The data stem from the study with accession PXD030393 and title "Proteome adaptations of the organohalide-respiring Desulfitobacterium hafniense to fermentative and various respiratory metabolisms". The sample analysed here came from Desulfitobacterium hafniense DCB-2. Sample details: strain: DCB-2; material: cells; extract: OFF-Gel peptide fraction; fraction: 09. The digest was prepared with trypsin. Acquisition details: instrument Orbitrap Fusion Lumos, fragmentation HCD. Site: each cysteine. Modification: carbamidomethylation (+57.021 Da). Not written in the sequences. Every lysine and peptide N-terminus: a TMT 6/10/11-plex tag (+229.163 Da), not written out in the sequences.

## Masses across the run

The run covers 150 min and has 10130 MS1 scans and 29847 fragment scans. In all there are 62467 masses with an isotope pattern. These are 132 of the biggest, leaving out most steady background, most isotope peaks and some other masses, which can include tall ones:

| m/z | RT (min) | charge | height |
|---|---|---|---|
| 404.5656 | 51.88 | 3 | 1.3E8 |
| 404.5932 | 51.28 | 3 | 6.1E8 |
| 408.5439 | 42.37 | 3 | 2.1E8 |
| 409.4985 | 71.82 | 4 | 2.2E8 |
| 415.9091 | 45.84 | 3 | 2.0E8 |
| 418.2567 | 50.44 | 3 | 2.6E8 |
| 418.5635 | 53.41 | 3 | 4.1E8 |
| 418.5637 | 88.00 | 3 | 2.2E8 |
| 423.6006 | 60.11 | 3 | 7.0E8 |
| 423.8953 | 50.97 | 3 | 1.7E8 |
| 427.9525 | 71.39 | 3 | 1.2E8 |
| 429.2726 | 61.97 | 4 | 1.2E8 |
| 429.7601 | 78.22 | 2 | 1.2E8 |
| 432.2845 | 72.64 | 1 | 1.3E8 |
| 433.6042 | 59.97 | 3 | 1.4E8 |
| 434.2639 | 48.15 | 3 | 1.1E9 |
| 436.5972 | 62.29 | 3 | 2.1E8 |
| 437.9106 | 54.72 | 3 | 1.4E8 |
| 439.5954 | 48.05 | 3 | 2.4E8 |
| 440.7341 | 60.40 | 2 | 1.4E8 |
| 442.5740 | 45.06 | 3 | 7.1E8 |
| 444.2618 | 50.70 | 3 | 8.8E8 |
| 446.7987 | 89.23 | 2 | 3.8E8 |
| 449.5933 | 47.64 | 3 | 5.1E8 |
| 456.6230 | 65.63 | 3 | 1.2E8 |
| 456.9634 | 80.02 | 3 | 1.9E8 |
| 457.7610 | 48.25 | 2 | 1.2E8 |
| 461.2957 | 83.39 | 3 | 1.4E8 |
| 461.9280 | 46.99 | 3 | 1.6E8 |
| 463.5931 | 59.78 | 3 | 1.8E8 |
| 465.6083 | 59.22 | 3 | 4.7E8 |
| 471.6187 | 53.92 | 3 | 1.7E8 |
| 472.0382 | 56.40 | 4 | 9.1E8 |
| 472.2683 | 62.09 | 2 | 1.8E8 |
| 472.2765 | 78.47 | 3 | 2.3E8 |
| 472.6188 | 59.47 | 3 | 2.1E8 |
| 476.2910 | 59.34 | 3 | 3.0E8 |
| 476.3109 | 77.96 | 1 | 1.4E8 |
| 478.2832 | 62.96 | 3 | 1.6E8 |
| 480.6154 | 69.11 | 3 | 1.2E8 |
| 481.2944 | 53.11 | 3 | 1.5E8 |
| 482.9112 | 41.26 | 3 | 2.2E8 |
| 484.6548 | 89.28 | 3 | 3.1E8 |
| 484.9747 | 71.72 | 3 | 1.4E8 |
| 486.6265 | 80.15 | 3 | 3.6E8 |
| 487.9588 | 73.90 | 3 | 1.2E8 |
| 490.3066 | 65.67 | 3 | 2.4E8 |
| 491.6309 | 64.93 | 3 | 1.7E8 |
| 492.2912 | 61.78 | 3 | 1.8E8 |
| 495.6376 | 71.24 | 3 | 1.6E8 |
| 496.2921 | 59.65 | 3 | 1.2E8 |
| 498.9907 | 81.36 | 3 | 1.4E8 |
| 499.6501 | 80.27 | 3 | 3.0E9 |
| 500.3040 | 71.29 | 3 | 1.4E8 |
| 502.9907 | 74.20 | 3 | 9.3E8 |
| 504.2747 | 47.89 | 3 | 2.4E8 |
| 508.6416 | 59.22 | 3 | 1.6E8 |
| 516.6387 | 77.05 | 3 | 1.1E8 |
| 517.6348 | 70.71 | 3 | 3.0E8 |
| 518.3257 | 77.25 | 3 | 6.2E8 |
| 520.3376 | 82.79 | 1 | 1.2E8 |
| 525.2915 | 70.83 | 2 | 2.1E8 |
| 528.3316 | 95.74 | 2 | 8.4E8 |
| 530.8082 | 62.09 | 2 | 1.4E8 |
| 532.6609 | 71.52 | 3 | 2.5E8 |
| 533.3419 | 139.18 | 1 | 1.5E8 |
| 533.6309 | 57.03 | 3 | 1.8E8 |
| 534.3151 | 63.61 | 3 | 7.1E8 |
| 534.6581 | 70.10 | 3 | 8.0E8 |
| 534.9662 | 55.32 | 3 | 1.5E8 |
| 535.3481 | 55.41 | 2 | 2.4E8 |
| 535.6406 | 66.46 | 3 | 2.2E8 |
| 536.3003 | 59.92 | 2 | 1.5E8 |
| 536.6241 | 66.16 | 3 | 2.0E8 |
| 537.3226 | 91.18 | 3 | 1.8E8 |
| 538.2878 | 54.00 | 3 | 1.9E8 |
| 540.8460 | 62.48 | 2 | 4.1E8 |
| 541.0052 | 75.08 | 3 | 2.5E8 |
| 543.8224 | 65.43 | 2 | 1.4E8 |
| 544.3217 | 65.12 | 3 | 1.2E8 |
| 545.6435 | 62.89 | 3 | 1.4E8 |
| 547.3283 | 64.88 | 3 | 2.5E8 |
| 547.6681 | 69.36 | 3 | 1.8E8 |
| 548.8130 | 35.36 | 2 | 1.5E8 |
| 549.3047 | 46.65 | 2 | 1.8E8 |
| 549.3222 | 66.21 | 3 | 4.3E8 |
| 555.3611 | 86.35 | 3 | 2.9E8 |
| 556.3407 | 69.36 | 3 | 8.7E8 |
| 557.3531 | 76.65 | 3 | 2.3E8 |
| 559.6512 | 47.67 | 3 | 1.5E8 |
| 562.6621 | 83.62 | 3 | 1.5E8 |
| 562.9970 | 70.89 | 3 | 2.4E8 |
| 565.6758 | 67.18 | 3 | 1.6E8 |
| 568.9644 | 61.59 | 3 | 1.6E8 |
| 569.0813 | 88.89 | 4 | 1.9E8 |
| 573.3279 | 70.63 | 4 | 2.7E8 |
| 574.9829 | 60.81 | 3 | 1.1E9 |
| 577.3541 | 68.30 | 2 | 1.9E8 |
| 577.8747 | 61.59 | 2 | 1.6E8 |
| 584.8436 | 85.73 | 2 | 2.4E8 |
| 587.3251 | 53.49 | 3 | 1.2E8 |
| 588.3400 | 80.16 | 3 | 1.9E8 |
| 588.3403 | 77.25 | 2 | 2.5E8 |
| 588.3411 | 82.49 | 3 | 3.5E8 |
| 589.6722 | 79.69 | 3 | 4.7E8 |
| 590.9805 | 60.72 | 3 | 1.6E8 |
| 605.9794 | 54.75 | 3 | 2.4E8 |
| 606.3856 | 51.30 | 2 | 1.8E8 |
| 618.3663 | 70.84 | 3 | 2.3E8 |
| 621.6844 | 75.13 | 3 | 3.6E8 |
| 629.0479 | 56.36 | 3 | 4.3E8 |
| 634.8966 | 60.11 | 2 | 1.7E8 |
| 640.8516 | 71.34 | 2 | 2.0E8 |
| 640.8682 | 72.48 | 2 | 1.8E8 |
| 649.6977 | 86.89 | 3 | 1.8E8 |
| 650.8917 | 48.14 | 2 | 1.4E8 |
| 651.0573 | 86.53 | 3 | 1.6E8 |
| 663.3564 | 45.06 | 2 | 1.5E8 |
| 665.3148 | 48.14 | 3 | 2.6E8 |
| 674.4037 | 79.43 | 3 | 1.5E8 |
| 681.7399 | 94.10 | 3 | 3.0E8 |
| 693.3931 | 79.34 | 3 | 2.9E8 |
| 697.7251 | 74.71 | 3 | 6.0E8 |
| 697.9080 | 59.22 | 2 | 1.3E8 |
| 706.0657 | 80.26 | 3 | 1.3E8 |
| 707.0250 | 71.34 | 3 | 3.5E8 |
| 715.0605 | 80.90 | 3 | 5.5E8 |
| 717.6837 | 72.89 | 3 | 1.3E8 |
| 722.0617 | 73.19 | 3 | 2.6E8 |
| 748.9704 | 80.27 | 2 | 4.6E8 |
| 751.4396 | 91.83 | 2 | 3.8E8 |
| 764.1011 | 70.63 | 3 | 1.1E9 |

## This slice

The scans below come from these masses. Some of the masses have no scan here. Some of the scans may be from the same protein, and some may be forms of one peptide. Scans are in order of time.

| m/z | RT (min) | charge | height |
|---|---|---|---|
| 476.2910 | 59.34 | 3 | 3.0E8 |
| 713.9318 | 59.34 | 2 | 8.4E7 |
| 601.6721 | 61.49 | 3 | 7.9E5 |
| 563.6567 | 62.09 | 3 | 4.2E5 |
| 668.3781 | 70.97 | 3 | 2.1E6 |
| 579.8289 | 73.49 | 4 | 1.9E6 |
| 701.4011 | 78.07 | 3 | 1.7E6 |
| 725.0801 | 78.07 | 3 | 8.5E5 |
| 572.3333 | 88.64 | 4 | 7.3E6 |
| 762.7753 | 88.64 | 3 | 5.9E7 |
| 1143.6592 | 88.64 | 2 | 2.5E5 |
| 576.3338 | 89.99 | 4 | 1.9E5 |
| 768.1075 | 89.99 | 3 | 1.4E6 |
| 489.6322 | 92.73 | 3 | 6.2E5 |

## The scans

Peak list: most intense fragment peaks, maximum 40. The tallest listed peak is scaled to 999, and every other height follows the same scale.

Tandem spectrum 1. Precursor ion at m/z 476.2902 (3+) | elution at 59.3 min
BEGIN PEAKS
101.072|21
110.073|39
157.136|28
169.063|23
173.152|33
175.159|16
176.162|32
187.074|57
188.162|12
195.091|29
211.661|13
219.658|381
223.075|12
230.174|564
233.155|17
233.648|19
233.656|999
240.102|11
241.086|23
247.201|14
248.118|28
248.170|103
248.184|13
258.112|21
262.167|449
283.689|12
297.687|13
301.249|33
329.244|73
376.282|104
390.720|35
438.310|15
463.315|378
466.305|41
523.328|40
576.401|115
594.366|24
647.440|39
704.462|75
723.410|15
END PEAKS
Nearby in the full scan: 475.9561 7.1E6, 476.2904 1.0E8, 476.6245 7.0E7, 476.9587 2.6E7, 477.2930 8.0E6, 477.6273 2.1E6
Peak identities: 376.282 = y(1), 463.315 = y(2), 576.401 = y(3), 647.440 = y(4), 704.462 = y(5), 329.244 = b(1), 466.305 = b(2), 233.656 = b(2)^2+, 523.328 = b(3), 262.167 = b(3)^2+, 594.366 = b(4), 297.687 = b(4)^2+, 723.410 = b(5), 390.720 = b(6)^2+, 301.249 = a(1), 438.310 = a(2), 169.063 = internal EG-18, 187.074 = internal EG, 195.091 = internal HG, 240.102 = internal GAE-18, 258.112 = internal GAE, 110.073 = immonium H, 230.174 = whole tag
Leading candidate: VHGAEGALSK (prob. 99%)
Source protein: D-lactate dehydrogenase (Cytochrome) (Dhaf_4382, B8FVI5)

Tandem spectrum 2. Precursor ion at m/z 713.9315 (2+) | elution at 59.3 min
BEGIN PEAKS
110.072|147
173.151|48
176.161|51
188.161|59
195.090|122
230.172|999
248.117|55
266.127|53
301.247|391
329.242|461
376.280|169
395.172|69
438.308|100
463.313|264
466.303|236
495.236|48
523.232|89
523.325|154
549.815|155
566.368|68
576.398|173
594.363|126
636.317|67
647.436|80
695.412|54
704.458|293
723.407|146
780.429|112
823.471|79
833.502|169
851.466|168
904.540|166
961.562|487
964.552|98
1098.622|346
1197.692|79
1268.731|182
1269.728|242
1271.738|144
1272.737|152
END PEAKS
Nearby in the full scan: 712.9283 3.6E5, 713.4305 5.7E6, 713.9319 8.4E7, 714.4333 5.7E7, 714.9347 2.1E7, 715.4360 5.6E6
Same neutral mass as scan 1, at another charge and at about the same time. The peaks in common include scan 1's b(3), b(4), b(5), y(1), y(2), y(3), y(4) and y(5).
Peak identities: 376.280 = y(1), 463.313 = y(2), 576.398 = y(3), 647.436 = y(4), 704.458 = y(5), 833.502 = y(6), 904.540 = y(7), 961.562 = y(8), 1098.622 = y(9), 549.815 = y(9)^2+, 329.242 = b(1), 466.303 = b(2), 523.325 = b(3), 594.363 = b(4), 723.407 = b(5), 780.429 = b(6), 851.466 = b(7), 964.552 = b(8), 301.247 = a(1), 438.308 = a(2), 566.368 = a(4), 695.412 = a(5), 823.471 = a(7), 195.090 = internal HG, 266.127 = internal HGA, 395.172 = internal HGAE, 110.072 = immonium H, 230.172 = whole tag
Leading candidate: VHGAEGALSK (prob. 99%)
Source protein: D-lactate dehydrogenase (Cytochrome) (Dhaf_4382, B8FVI5)

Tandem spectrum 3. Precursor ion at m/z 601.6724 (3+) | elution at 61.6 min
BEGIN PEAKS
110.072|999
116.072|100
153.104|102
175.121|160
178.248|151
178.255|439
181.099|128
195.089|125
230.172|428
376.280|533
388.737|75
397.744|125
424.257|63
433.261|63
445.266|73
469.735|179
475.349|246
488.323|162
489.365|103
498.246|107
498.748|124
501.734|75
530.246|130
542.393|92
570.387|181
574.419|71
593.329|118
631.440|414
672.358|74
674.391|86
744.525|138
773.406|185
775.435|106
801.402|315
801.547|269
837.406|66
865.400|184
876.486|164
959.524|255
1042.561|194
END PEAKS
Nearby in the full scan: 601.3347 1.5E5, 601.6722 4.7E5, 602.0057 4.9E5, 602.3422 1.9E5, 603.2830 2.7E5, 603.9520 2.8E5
Peak identities: 376.280 = y(1), 475.349 = y(2), 574.419 = y(3), 631.440 = y(4), 744.525 = y(5), 801.547 = y(6), 445.266 = b(3), 865.400 = b(7), 501.734 = b(8)^2+, 530.246 = b(9)^2+, 672.358 = b(6)-64, 801.402 = b(7)-64, 837.406 = a(7), 195.089 = internal HG, 110.072 = immonium H, 230.172 = whole tag
Leading candidate: GGTM(+15.99)SGEHGIGVVK (prob. 99%)
Source protein: D-lactate dehydrogenase (Cytochrome) (Dhaf_4382, B8FVI5)

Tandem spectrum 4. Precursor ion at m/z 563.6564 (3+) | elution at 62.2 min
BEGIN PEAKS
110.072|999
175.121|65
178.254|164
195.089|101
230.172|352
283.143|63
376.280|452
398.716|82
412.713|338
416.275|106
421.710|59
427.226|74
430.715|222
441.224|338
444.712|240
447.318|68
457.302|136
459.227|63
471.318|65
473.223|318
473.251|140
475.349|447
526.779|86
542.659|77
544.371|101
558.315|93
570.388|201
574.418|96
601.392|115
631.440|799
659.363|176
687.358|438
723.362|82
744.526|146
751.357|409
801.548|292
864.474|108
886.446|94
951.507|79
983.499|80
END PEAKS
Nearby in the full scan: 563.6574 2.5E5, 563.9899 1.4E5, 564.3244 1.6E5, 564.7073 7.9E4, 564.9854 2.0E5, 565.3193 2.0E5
Compared with scan 3, this peptide measures about 114.05 Da lighter. The peaks in common include that scan's y(1), y(2), y(3), y(4), y(5) and y(6). Shifted by that mass, divided by the ion's charge: scan 3's b(7) to 751.357 (b(5) here), b(8)^2+ to 444.712 (b(6)^2+ here), b(9)^2+ to 473.223 (b(7)^2+ here).
Peak identities: 376.280 = y(1), 475.349 = y(2), 574.418 = y(3), 631.440 = y(4), 744.526 = y(5), 801.548 = y(6), 751.357 = b(5), 444.712 = b(6)^2+, 473.223 = b(7)^2+, 558.315 = b(4)-64, 687.358 = b(5)-64, 723.362 = a(5), 195.089 = internal HG, 110.072 = immonium H, 230.172 = whole tag
Leading candidate: TM(+15.99)SGEHGIGVVK (prob. 99%)
Source protein: D-lactate dehydrogenase (Cytochrome) (Dhaf_4382, B8FVI5)

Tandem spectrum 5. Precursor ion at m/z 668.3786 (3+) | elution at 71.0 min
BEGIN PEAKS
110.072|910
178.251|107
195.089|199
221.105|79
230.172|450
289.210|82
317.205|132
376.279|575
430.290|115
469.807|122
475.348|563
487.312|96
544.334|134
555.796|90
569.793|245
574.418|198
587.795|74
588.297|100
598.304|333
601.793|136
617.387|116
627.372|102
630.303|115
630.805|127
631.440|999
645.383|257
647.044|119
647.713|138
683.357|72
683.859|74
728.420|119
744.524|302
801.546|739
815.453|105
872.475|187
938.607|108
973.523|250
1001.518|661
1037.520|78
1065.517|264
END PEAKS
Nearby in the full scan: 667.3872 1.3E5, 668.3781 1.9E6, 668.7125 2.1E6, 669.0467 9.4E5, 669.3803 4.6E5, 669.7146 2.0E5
Relative to scan 3, the neutral mass is about 200.12 Da heavier. Recurring here: that scan's y(1), y(2), y(3), y(4), y(5) and y(6). Shifted by that mass, divided by the ion's charge: that scan's b(3) to 645.383 (b(5) here), b(7) to 1065.517 (b(9) here), b(8)^2+ to 601.793 (b(10)^2+ here), b(9)^2+ to 630.303 (b(11)^2+ here).
Peak identities: 376.279 = y(1), 475.348 = y(2), 574.418 = y(3), 631.440 = y(4), 744.524 = y(5), 801.546 = y(6), 938.607 = y(7), 469.807 = y(7)^2+, 317.205 = b(1), 430.290 = b(2), 487.312 = b(3), 544.334 = b(4), 645.383 = b(5), 1065.517 = b(9), 601.793 = b(10)^2+, 630.303 = b(11)^2+, 627.372 = b(5)-18, 728.420 = b(6)-64, 815.453 = b(7)-64, 872.475 = b(8)-64, 1001.518 = b(9)-64, 289.210 = a(1), 617.387 = a(5), 1037.520 = a(9), 647.044 = precursor-64^3+, 195.089 = internal HG, 110.072 = immonium H, 230.172 = whole tag, 630.805 = b(11)^2+ 13C
Leading candidate: SLGGTM(+15.99)SGEHGIGVVK (prob. 99%)
Source protein: D-lactate dehydrogenase (Cytochrome) (Dhaf_4382, B8FVI5)

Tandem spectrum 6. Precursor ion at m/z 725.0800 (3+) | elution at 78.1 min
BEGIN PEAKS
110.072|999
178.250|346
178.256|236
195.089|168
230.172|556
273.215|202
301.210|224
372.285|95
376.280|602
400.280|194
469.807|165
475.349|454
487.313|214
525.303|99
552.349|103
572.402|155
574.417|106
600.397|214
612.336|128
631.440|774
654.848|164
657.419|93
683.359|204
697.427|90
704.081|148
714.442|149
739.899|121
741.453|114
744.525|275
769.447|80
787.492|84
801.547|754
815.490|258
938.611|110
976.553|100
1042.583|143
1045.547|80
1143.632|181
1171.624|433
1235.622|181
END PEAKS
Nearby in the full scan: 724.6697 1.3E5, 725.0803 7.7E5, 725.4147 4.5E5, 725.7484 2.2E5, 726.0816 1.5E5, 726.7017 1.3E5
Compared with scan 5, this peptide measures about 170.10 Da heavier. Shared peaks include that scan's y(1), y(2), y(3), y(4), y(5), y(6), y(7) and y(7)^2+. Moved by the same mass: scan 5's b(1) to 487.313 (b(3) here), b(2) to 600.397 (b(4) here), b(3) to 657.419 (b(5) here), b(4) to 714.442 (b(6) here), b(5) to 815.490 (b(7) here).
Peak identities: 376.280 = y(1), 475.349 = y(2), 574.417 = y(3), 631.440 = y(4), 744.525 = y(5), 801.547 = y(6), 938.611 = y(7), 469.807 = y(7)^2+, 301.210 = b(1), 400.280 = b(2), 487.313 = b(3), 600.397 = b(4), 657.419 = b(5), 714.442 = b(6), 815.490 = b(7), 1235.622 = b(11), 1042.583 = b(10)-64, 1171.624 = b(11)-64, 273.215 = a(1), 372.285 = a(2), 572.402 = a(4), 787.492 = a(7), 195.089 = internal HG, 110.072 = immonium H, 230.172 = whole tag
Leading candidate: AVSLGGTM(+15.99)SGEHGIGVVK (prob. 99%)
Source protein: D-lactate dehydrogenase (Cytochrome) (Dhaf_4382, B8FVI5)

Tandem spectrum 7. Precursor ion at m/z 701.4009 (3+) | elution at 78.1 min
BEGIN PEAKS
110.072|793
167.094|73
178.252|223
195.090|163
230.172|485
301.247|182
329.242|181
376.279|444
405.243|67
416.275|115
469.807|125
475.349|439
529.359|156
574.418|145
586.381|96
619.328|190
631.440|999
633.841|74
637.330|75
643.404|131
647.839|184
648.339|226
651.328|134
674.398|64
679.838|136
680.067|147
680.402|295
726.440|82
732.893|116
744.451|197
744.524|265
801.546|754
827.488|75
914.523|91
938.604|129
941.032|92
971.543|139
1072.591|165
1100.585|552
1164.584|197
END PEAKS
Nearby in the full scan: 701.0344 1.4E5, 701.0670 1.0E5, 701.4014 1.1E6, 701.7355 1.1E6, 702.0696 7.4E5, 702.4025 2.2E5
Against scan 6, the neutral mass is about 71.04 Da lighter. The two peak together, so the shorter may have broken off the longer in the ion source. Recurring here: scan 6's y(1), y(2), y(3), y(4), y(5), y(6), y(7) and y(7)^2+. Shifted by that mass: that scan's b(2) to 329.242 (b(1) here), b(3) to 416.275 (b(2) here), b(4) to 529.359 (b(3) here), b(5) to 586.381 (b(4) here), b(6) to 643.404 (b(5) here).
Peak identities: 376.279 = y(1), 475.349 = y(2), 574.418 = y(3), 631.440 = y(4), 744.524 = y(5), 801.546 = y(6), 938.604 = y(7), 469.807 = y(7)^2+, 329.242 = b(1), 416.275 = b(2), 529.359 = b(3), 586.381 = b(4), 643.404 = b(5), 744.451 = b(6), 1164.584 = b(10), 651.328 = b(11)^2+, 679.838 = b(12)^2+, 726.440 = b(6)-18, 827.488 = b(7)-64, 914.523 = b(8)-64, 971.543 = b(9)-64, 1100.585 = b(10)-64, 301.247 = a(1), 680.067 = precursor-64^3+, 167.094 = internal HG-28, 195.090 = internal HG, 110.072 = immonium H, 230.172 = whole tag, 680.402 = precursor-64^3+ 13C
Leading candidate: VSLGGTM(+15.99)SGEHGIGVVK (prob. 99%)
Source protein: D-lactate dehydrogenase (Cytochrome) (Dhaf_4382, B8FVI5)

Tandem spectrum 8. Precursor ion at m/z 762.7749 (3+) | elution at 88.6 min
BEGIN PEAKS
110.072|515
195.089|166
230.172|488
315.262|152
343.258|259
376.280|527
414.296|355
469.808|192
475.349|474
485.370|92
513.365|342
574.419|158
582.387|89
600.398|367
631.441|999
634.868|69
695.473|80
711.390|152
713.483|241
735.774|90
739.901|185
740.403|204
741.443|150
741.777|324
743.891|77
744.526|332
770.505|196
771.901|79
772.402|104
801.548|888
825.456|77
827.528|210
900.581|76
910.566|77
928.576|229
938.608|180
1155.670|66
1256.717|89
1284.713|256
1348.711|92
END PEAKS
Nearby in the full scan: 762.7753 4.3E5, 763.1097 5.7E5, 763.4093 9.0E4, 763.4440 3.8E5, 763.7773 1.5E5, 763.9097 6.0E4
Compared with scan 6, the neutral mass is about 113.08 Da heavier. Shared peaks include that scan's y(1), y(2), y(3), y(4), y(5), y(6), y(7) and y(7)^2+. Moved by the same mass: scan 6's b(1) to 414.296 (b(2) here), b(2) to 513.365 (b(3) here), b(3) to 600.398 (b(4) here), b(4) to 713.483 (b(5) here), b(5) to 770.505 (b(6) here).
Peak identities: 376.280 = y(1), 475.349 = y(2), 574.419 = y(3), 631.441 = y(4), 744.526 = y(5), 801.548 = y(6), 938.608 = y(7), 469.808 = y(7)^2+, 343.258 = b(1), 414.296 = b(2), 513.365 = b(3), 600.398 = b(4), 713.483 = b(5), 770.505 = b(6), 827.528 = b(7), 928.576 = b(8), 1348.711 = b(12), 771.901 = b(14)^2+, 582.387 = b(4)-18, 695.473 = b(5)-18, 910.566 = b(8)-18, 1155.670 = b(11)-64, 1284.713 = b(12)-64, 315.262 = a(1), 485.370 = a(3), 900.581 = a(8), 741.443 = precursor-64^3+, 195.089 = internal HG, 110.072 = immonium H, 230.172 = whole tag, 741.777 = precursor-64^3+ 13C, 772.402 = b(14)^2+ 13C
Leading candidate: LAVSLGGTM(+15.99)SGEHGIGVVK (prob. 99%)
Source protein: D-lactate dehydrogenase (Cytochrome) (Dhaf_4382, B8FVI5)

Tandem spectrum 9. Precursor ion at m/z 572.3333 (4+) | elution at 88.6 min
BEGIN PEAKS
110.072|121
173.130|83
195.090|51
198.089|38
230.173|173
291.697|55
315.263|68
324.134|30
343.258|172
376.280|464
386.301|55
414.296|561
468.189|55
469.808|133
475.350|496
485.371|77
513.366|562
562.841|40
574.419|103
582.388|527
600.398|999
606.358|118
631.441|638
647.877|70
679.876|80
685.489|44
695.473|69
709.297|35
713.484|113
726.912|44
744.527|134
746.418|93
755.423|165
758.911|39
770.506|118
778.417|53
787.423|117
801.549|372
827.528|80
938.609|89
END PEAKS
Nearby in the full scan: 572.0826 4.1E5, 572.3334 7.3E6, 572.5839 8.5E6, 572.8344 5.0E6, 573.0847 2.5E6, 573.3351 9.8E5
Same neutral mass as scan 8, at another charge and at about the same time. The peaks in common include scan 8's y(1), y(2), y(3), y(4), y(5), y(6), y(7) and y(7)^2+.
Peak identities: 376.280 = y(1), 475.350 = y(2), 574.419 = y(3), 631.441 = y(4), 744.527 = y(5), 801.549 = y(6), 938.609 = y(7), 469.808 = y(7)^2+, 562.841 = y(9)^2+, 606.358 = y(10)^2+, 679.876 = y(11)^2+, 758.911 = y(13)^2+, 787.423 = y(14)^2+, 343.258 = b(1), 414.296 = b(2), 513.366 = b(3), 600.398 = b(4), 713.484 = b(5), 770.506 = b(6), 827.528 = b(7), 647.877 = y(11)-64^2+, 726.912 = y(13)-64^2+, 755.423 = y(14)-64^2+, 778.417 = y(14)-18^2+, 582.388 = b(4)-18, 695.473 = b(5)-18, 315.263 = a(1), 386.301 = a(2), 485.371 = a(3), 685.489 = a(5), 195.090 = internal HG, 324.134 = internal GEH, 110.072 = immonium H, 230.173 = whole tag
Leading candidate: LAVSLGGTM(+15.99)SGEHGIGVVK (prob. 99%)
Source protein: D-lactate dehydrogenase (Cytochrome) (Dhaf_4382, B8FVI5)

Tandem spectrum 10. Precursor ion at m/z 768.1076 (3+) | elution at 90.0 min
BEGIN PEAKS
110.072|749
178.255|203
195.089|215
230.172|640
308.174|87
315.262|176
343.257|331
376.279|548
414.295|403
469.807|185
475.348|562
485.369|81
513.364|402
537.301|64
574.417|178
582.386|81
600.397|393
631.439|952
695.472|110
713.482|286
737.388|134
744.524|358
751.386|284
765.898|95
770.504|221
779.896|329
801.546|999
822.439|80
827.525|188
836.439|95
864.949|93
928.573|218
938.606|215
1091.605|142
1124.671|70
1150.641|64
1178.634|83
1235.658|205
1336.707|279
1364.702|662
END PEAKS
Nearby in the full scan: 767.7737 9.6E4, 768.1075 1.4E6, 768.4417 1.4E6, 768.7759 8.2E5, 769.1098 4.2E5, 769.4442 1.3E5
Relative to scan 9, this peptide measures about 16.00 Da heavier. Recurring here: that scan's y(1), y(2), y(3), y(4), y(5), y(6), y(7) and y(7)^2+.
Peak identities: 376.279 = y(1), 475.348 = y(2), 574.417 = y(3), 631.439 = y(4), 744.524 = y(5), 801.546 = y(6), 938.606 = y(7), 469.807 = y(7)^2+, 1124.671 = y(9), 343.257 = b(1), 414.295 = b(2), 513.364 = b(3), 600.397 = b(4), 713.482 = b(5), 770.504 = b(6), 827.525 = b(7), 928.573 = b(8), 1091.605 = b(9), 1178.634 = b(10), 1235.658 = b(11), 1364.702 = b(12), 751.386 = b(13)^2+, 779.896 = b(14)^2+, 836.439 = b(15)^2+, 864.949 = b(16)^2+, 582.386 = b(4)-18, 695.472 = b(5)-18, 315.262 = a(1), 485.369 = a(3), 1150.641 = a(10), 1336.707 = a(12), 195.089 = internal HG, 308.174 = internal HGI, 110.072 = immonium H, 230.172 = whole tag
Leading candidate: LAVSLGGTM(+31.99)SGEHGIGVVK (prob. 90%)
Source protein: D-lactate dehydrogenase (Cytochrome) (Dhaf_4382, B8FVI5)

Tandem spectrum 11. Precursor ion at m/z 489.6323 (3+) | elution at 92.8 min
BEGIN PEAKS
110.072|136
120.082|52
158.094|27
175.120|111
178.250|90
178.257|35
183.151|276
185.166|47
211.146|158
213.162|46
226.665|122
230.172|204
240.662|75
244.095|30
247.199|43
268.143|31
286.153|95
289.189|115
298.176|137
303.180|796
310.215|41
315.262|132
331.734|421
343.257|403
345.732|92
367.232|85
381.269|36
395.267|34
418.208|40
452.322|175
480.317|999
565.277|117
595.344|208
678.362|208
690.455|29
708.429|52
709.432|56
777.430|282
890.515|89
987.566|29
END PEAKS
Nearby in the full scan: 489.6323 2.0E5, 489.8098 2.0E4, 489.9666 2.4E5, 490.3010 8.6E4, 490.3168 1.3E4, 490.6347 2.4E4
Peak identities: 175.120 = y(1), 303.180 = y(2), 418.208 = y(3), 565.277 = y(4), 678.362 = y(5), 777.430 = y(6), 890.515 = y(7), 987.566 = y(8), 343.257 = b(1), 480.317 = b(2), 240.662 = b(2)^2+, 289.189 = b(3)^2+, 690.455 = b(4), 345.732 = b(4)^2+, 395.267 = b(5)^2+, 158.094 = y(1)-17, 286.153 = y(2)-17, 315.262 = a(1), 452.322 = a(2), 183.151 = internal PL-28, 185.166 = internal LV-28, 211.146 = internal PL, 213.162 = internal LV, 244.095 = internal DQ, 310.215 = internal PLV, 110.072 = immonium H, 120.082 = immonium F, 230.172 = whole tag
Leading candidate: LHPLVLFDQR (prob. 99%)
Source protein: D-lactate dehydrogenase (Cytochrome) (Dhaf_4382, B8FVI5)

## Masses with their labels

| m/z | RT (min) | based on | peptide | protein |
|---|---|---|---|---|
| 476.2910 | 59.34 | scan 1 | VHGAEGALSK | D-lactate dehydrogenase (Cytochrome) (B8FVI5) |
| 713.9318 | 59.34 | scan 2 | VHGAEGALSK | D-lactate dehydrogenase (Cytochrome) (B8FVI5) |
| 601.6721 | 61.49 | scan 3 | GGTM(+15.99)SGEHGIGVVK | D-lactate dehydrogenase (Cytochrome) (B8FVI5) |
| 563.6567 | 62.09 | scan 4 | TM(+15.99)SGEHGIGVVK | D-lactate dehydrogenase (Cytochrome) (B8FVI5) |
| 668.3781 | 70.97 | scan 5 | SLGGTM(+15.99)SGEHGIGVVK | D-lactate dehydrogenase (Cytochrome) (B8FVI5) |
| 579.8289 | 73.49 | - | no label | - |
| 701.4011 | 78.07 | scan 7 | VSLGGTM(+15.99)SGEHGIGVVK | D-lactate dehydrogenase (Cytochrome) (B8FVI5) |
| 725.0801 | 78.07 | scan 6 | AVSLGGTM(+15.99)SGEHGIGVVK | D-lactate dehydrogenase (Cytochrome) (B8FVI5) |
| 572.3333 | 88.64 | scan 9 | LAVSLGGTM(+15.99)SGEHGIGVVK | D-lactate dehydrogenase (Cytochrome) (B8FVI5) |
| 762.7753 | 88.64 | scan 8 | LAVSLGGTM(+15.99)SGEHGIGVVK | D-lactate dehydrogenase (Cytochrome) (B8FVI5) |
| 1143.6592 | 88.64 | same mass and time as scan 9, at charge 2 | LAVSLGGTM(+15.99)SGEHGIGVVK | D-lactate dehydrogenase (Cytochrome) (B8FVI5) |
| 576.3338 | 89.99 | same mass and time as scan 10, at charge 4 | LAVSLGGTM(+31.99)SGEHGIGVVK | D-lactate dehydrogenase (Cytochrome) (B8FVI5) |
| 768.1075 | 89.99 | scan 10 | LAVSLGGTM(+31.99)SGEHGIGVVK | D-lactate dehydrogenase (Cytochrome) (B8FVI5) |
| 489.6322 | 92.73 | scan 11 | LHPLVLFDQR | D-lactate dehydrogenase (Cytochrome) (B8FVI5) |

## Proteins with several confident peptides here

- Scans 1, 2, 3, 4, 5, 6, 7, 8, 9, 10 and 11: 8 peptides of D-lactate dehydrogenase (Cytochrome) (Dhaf_4382, B8FVI5). These scans cover residues 377-386 and 394-422 of its 459 residues.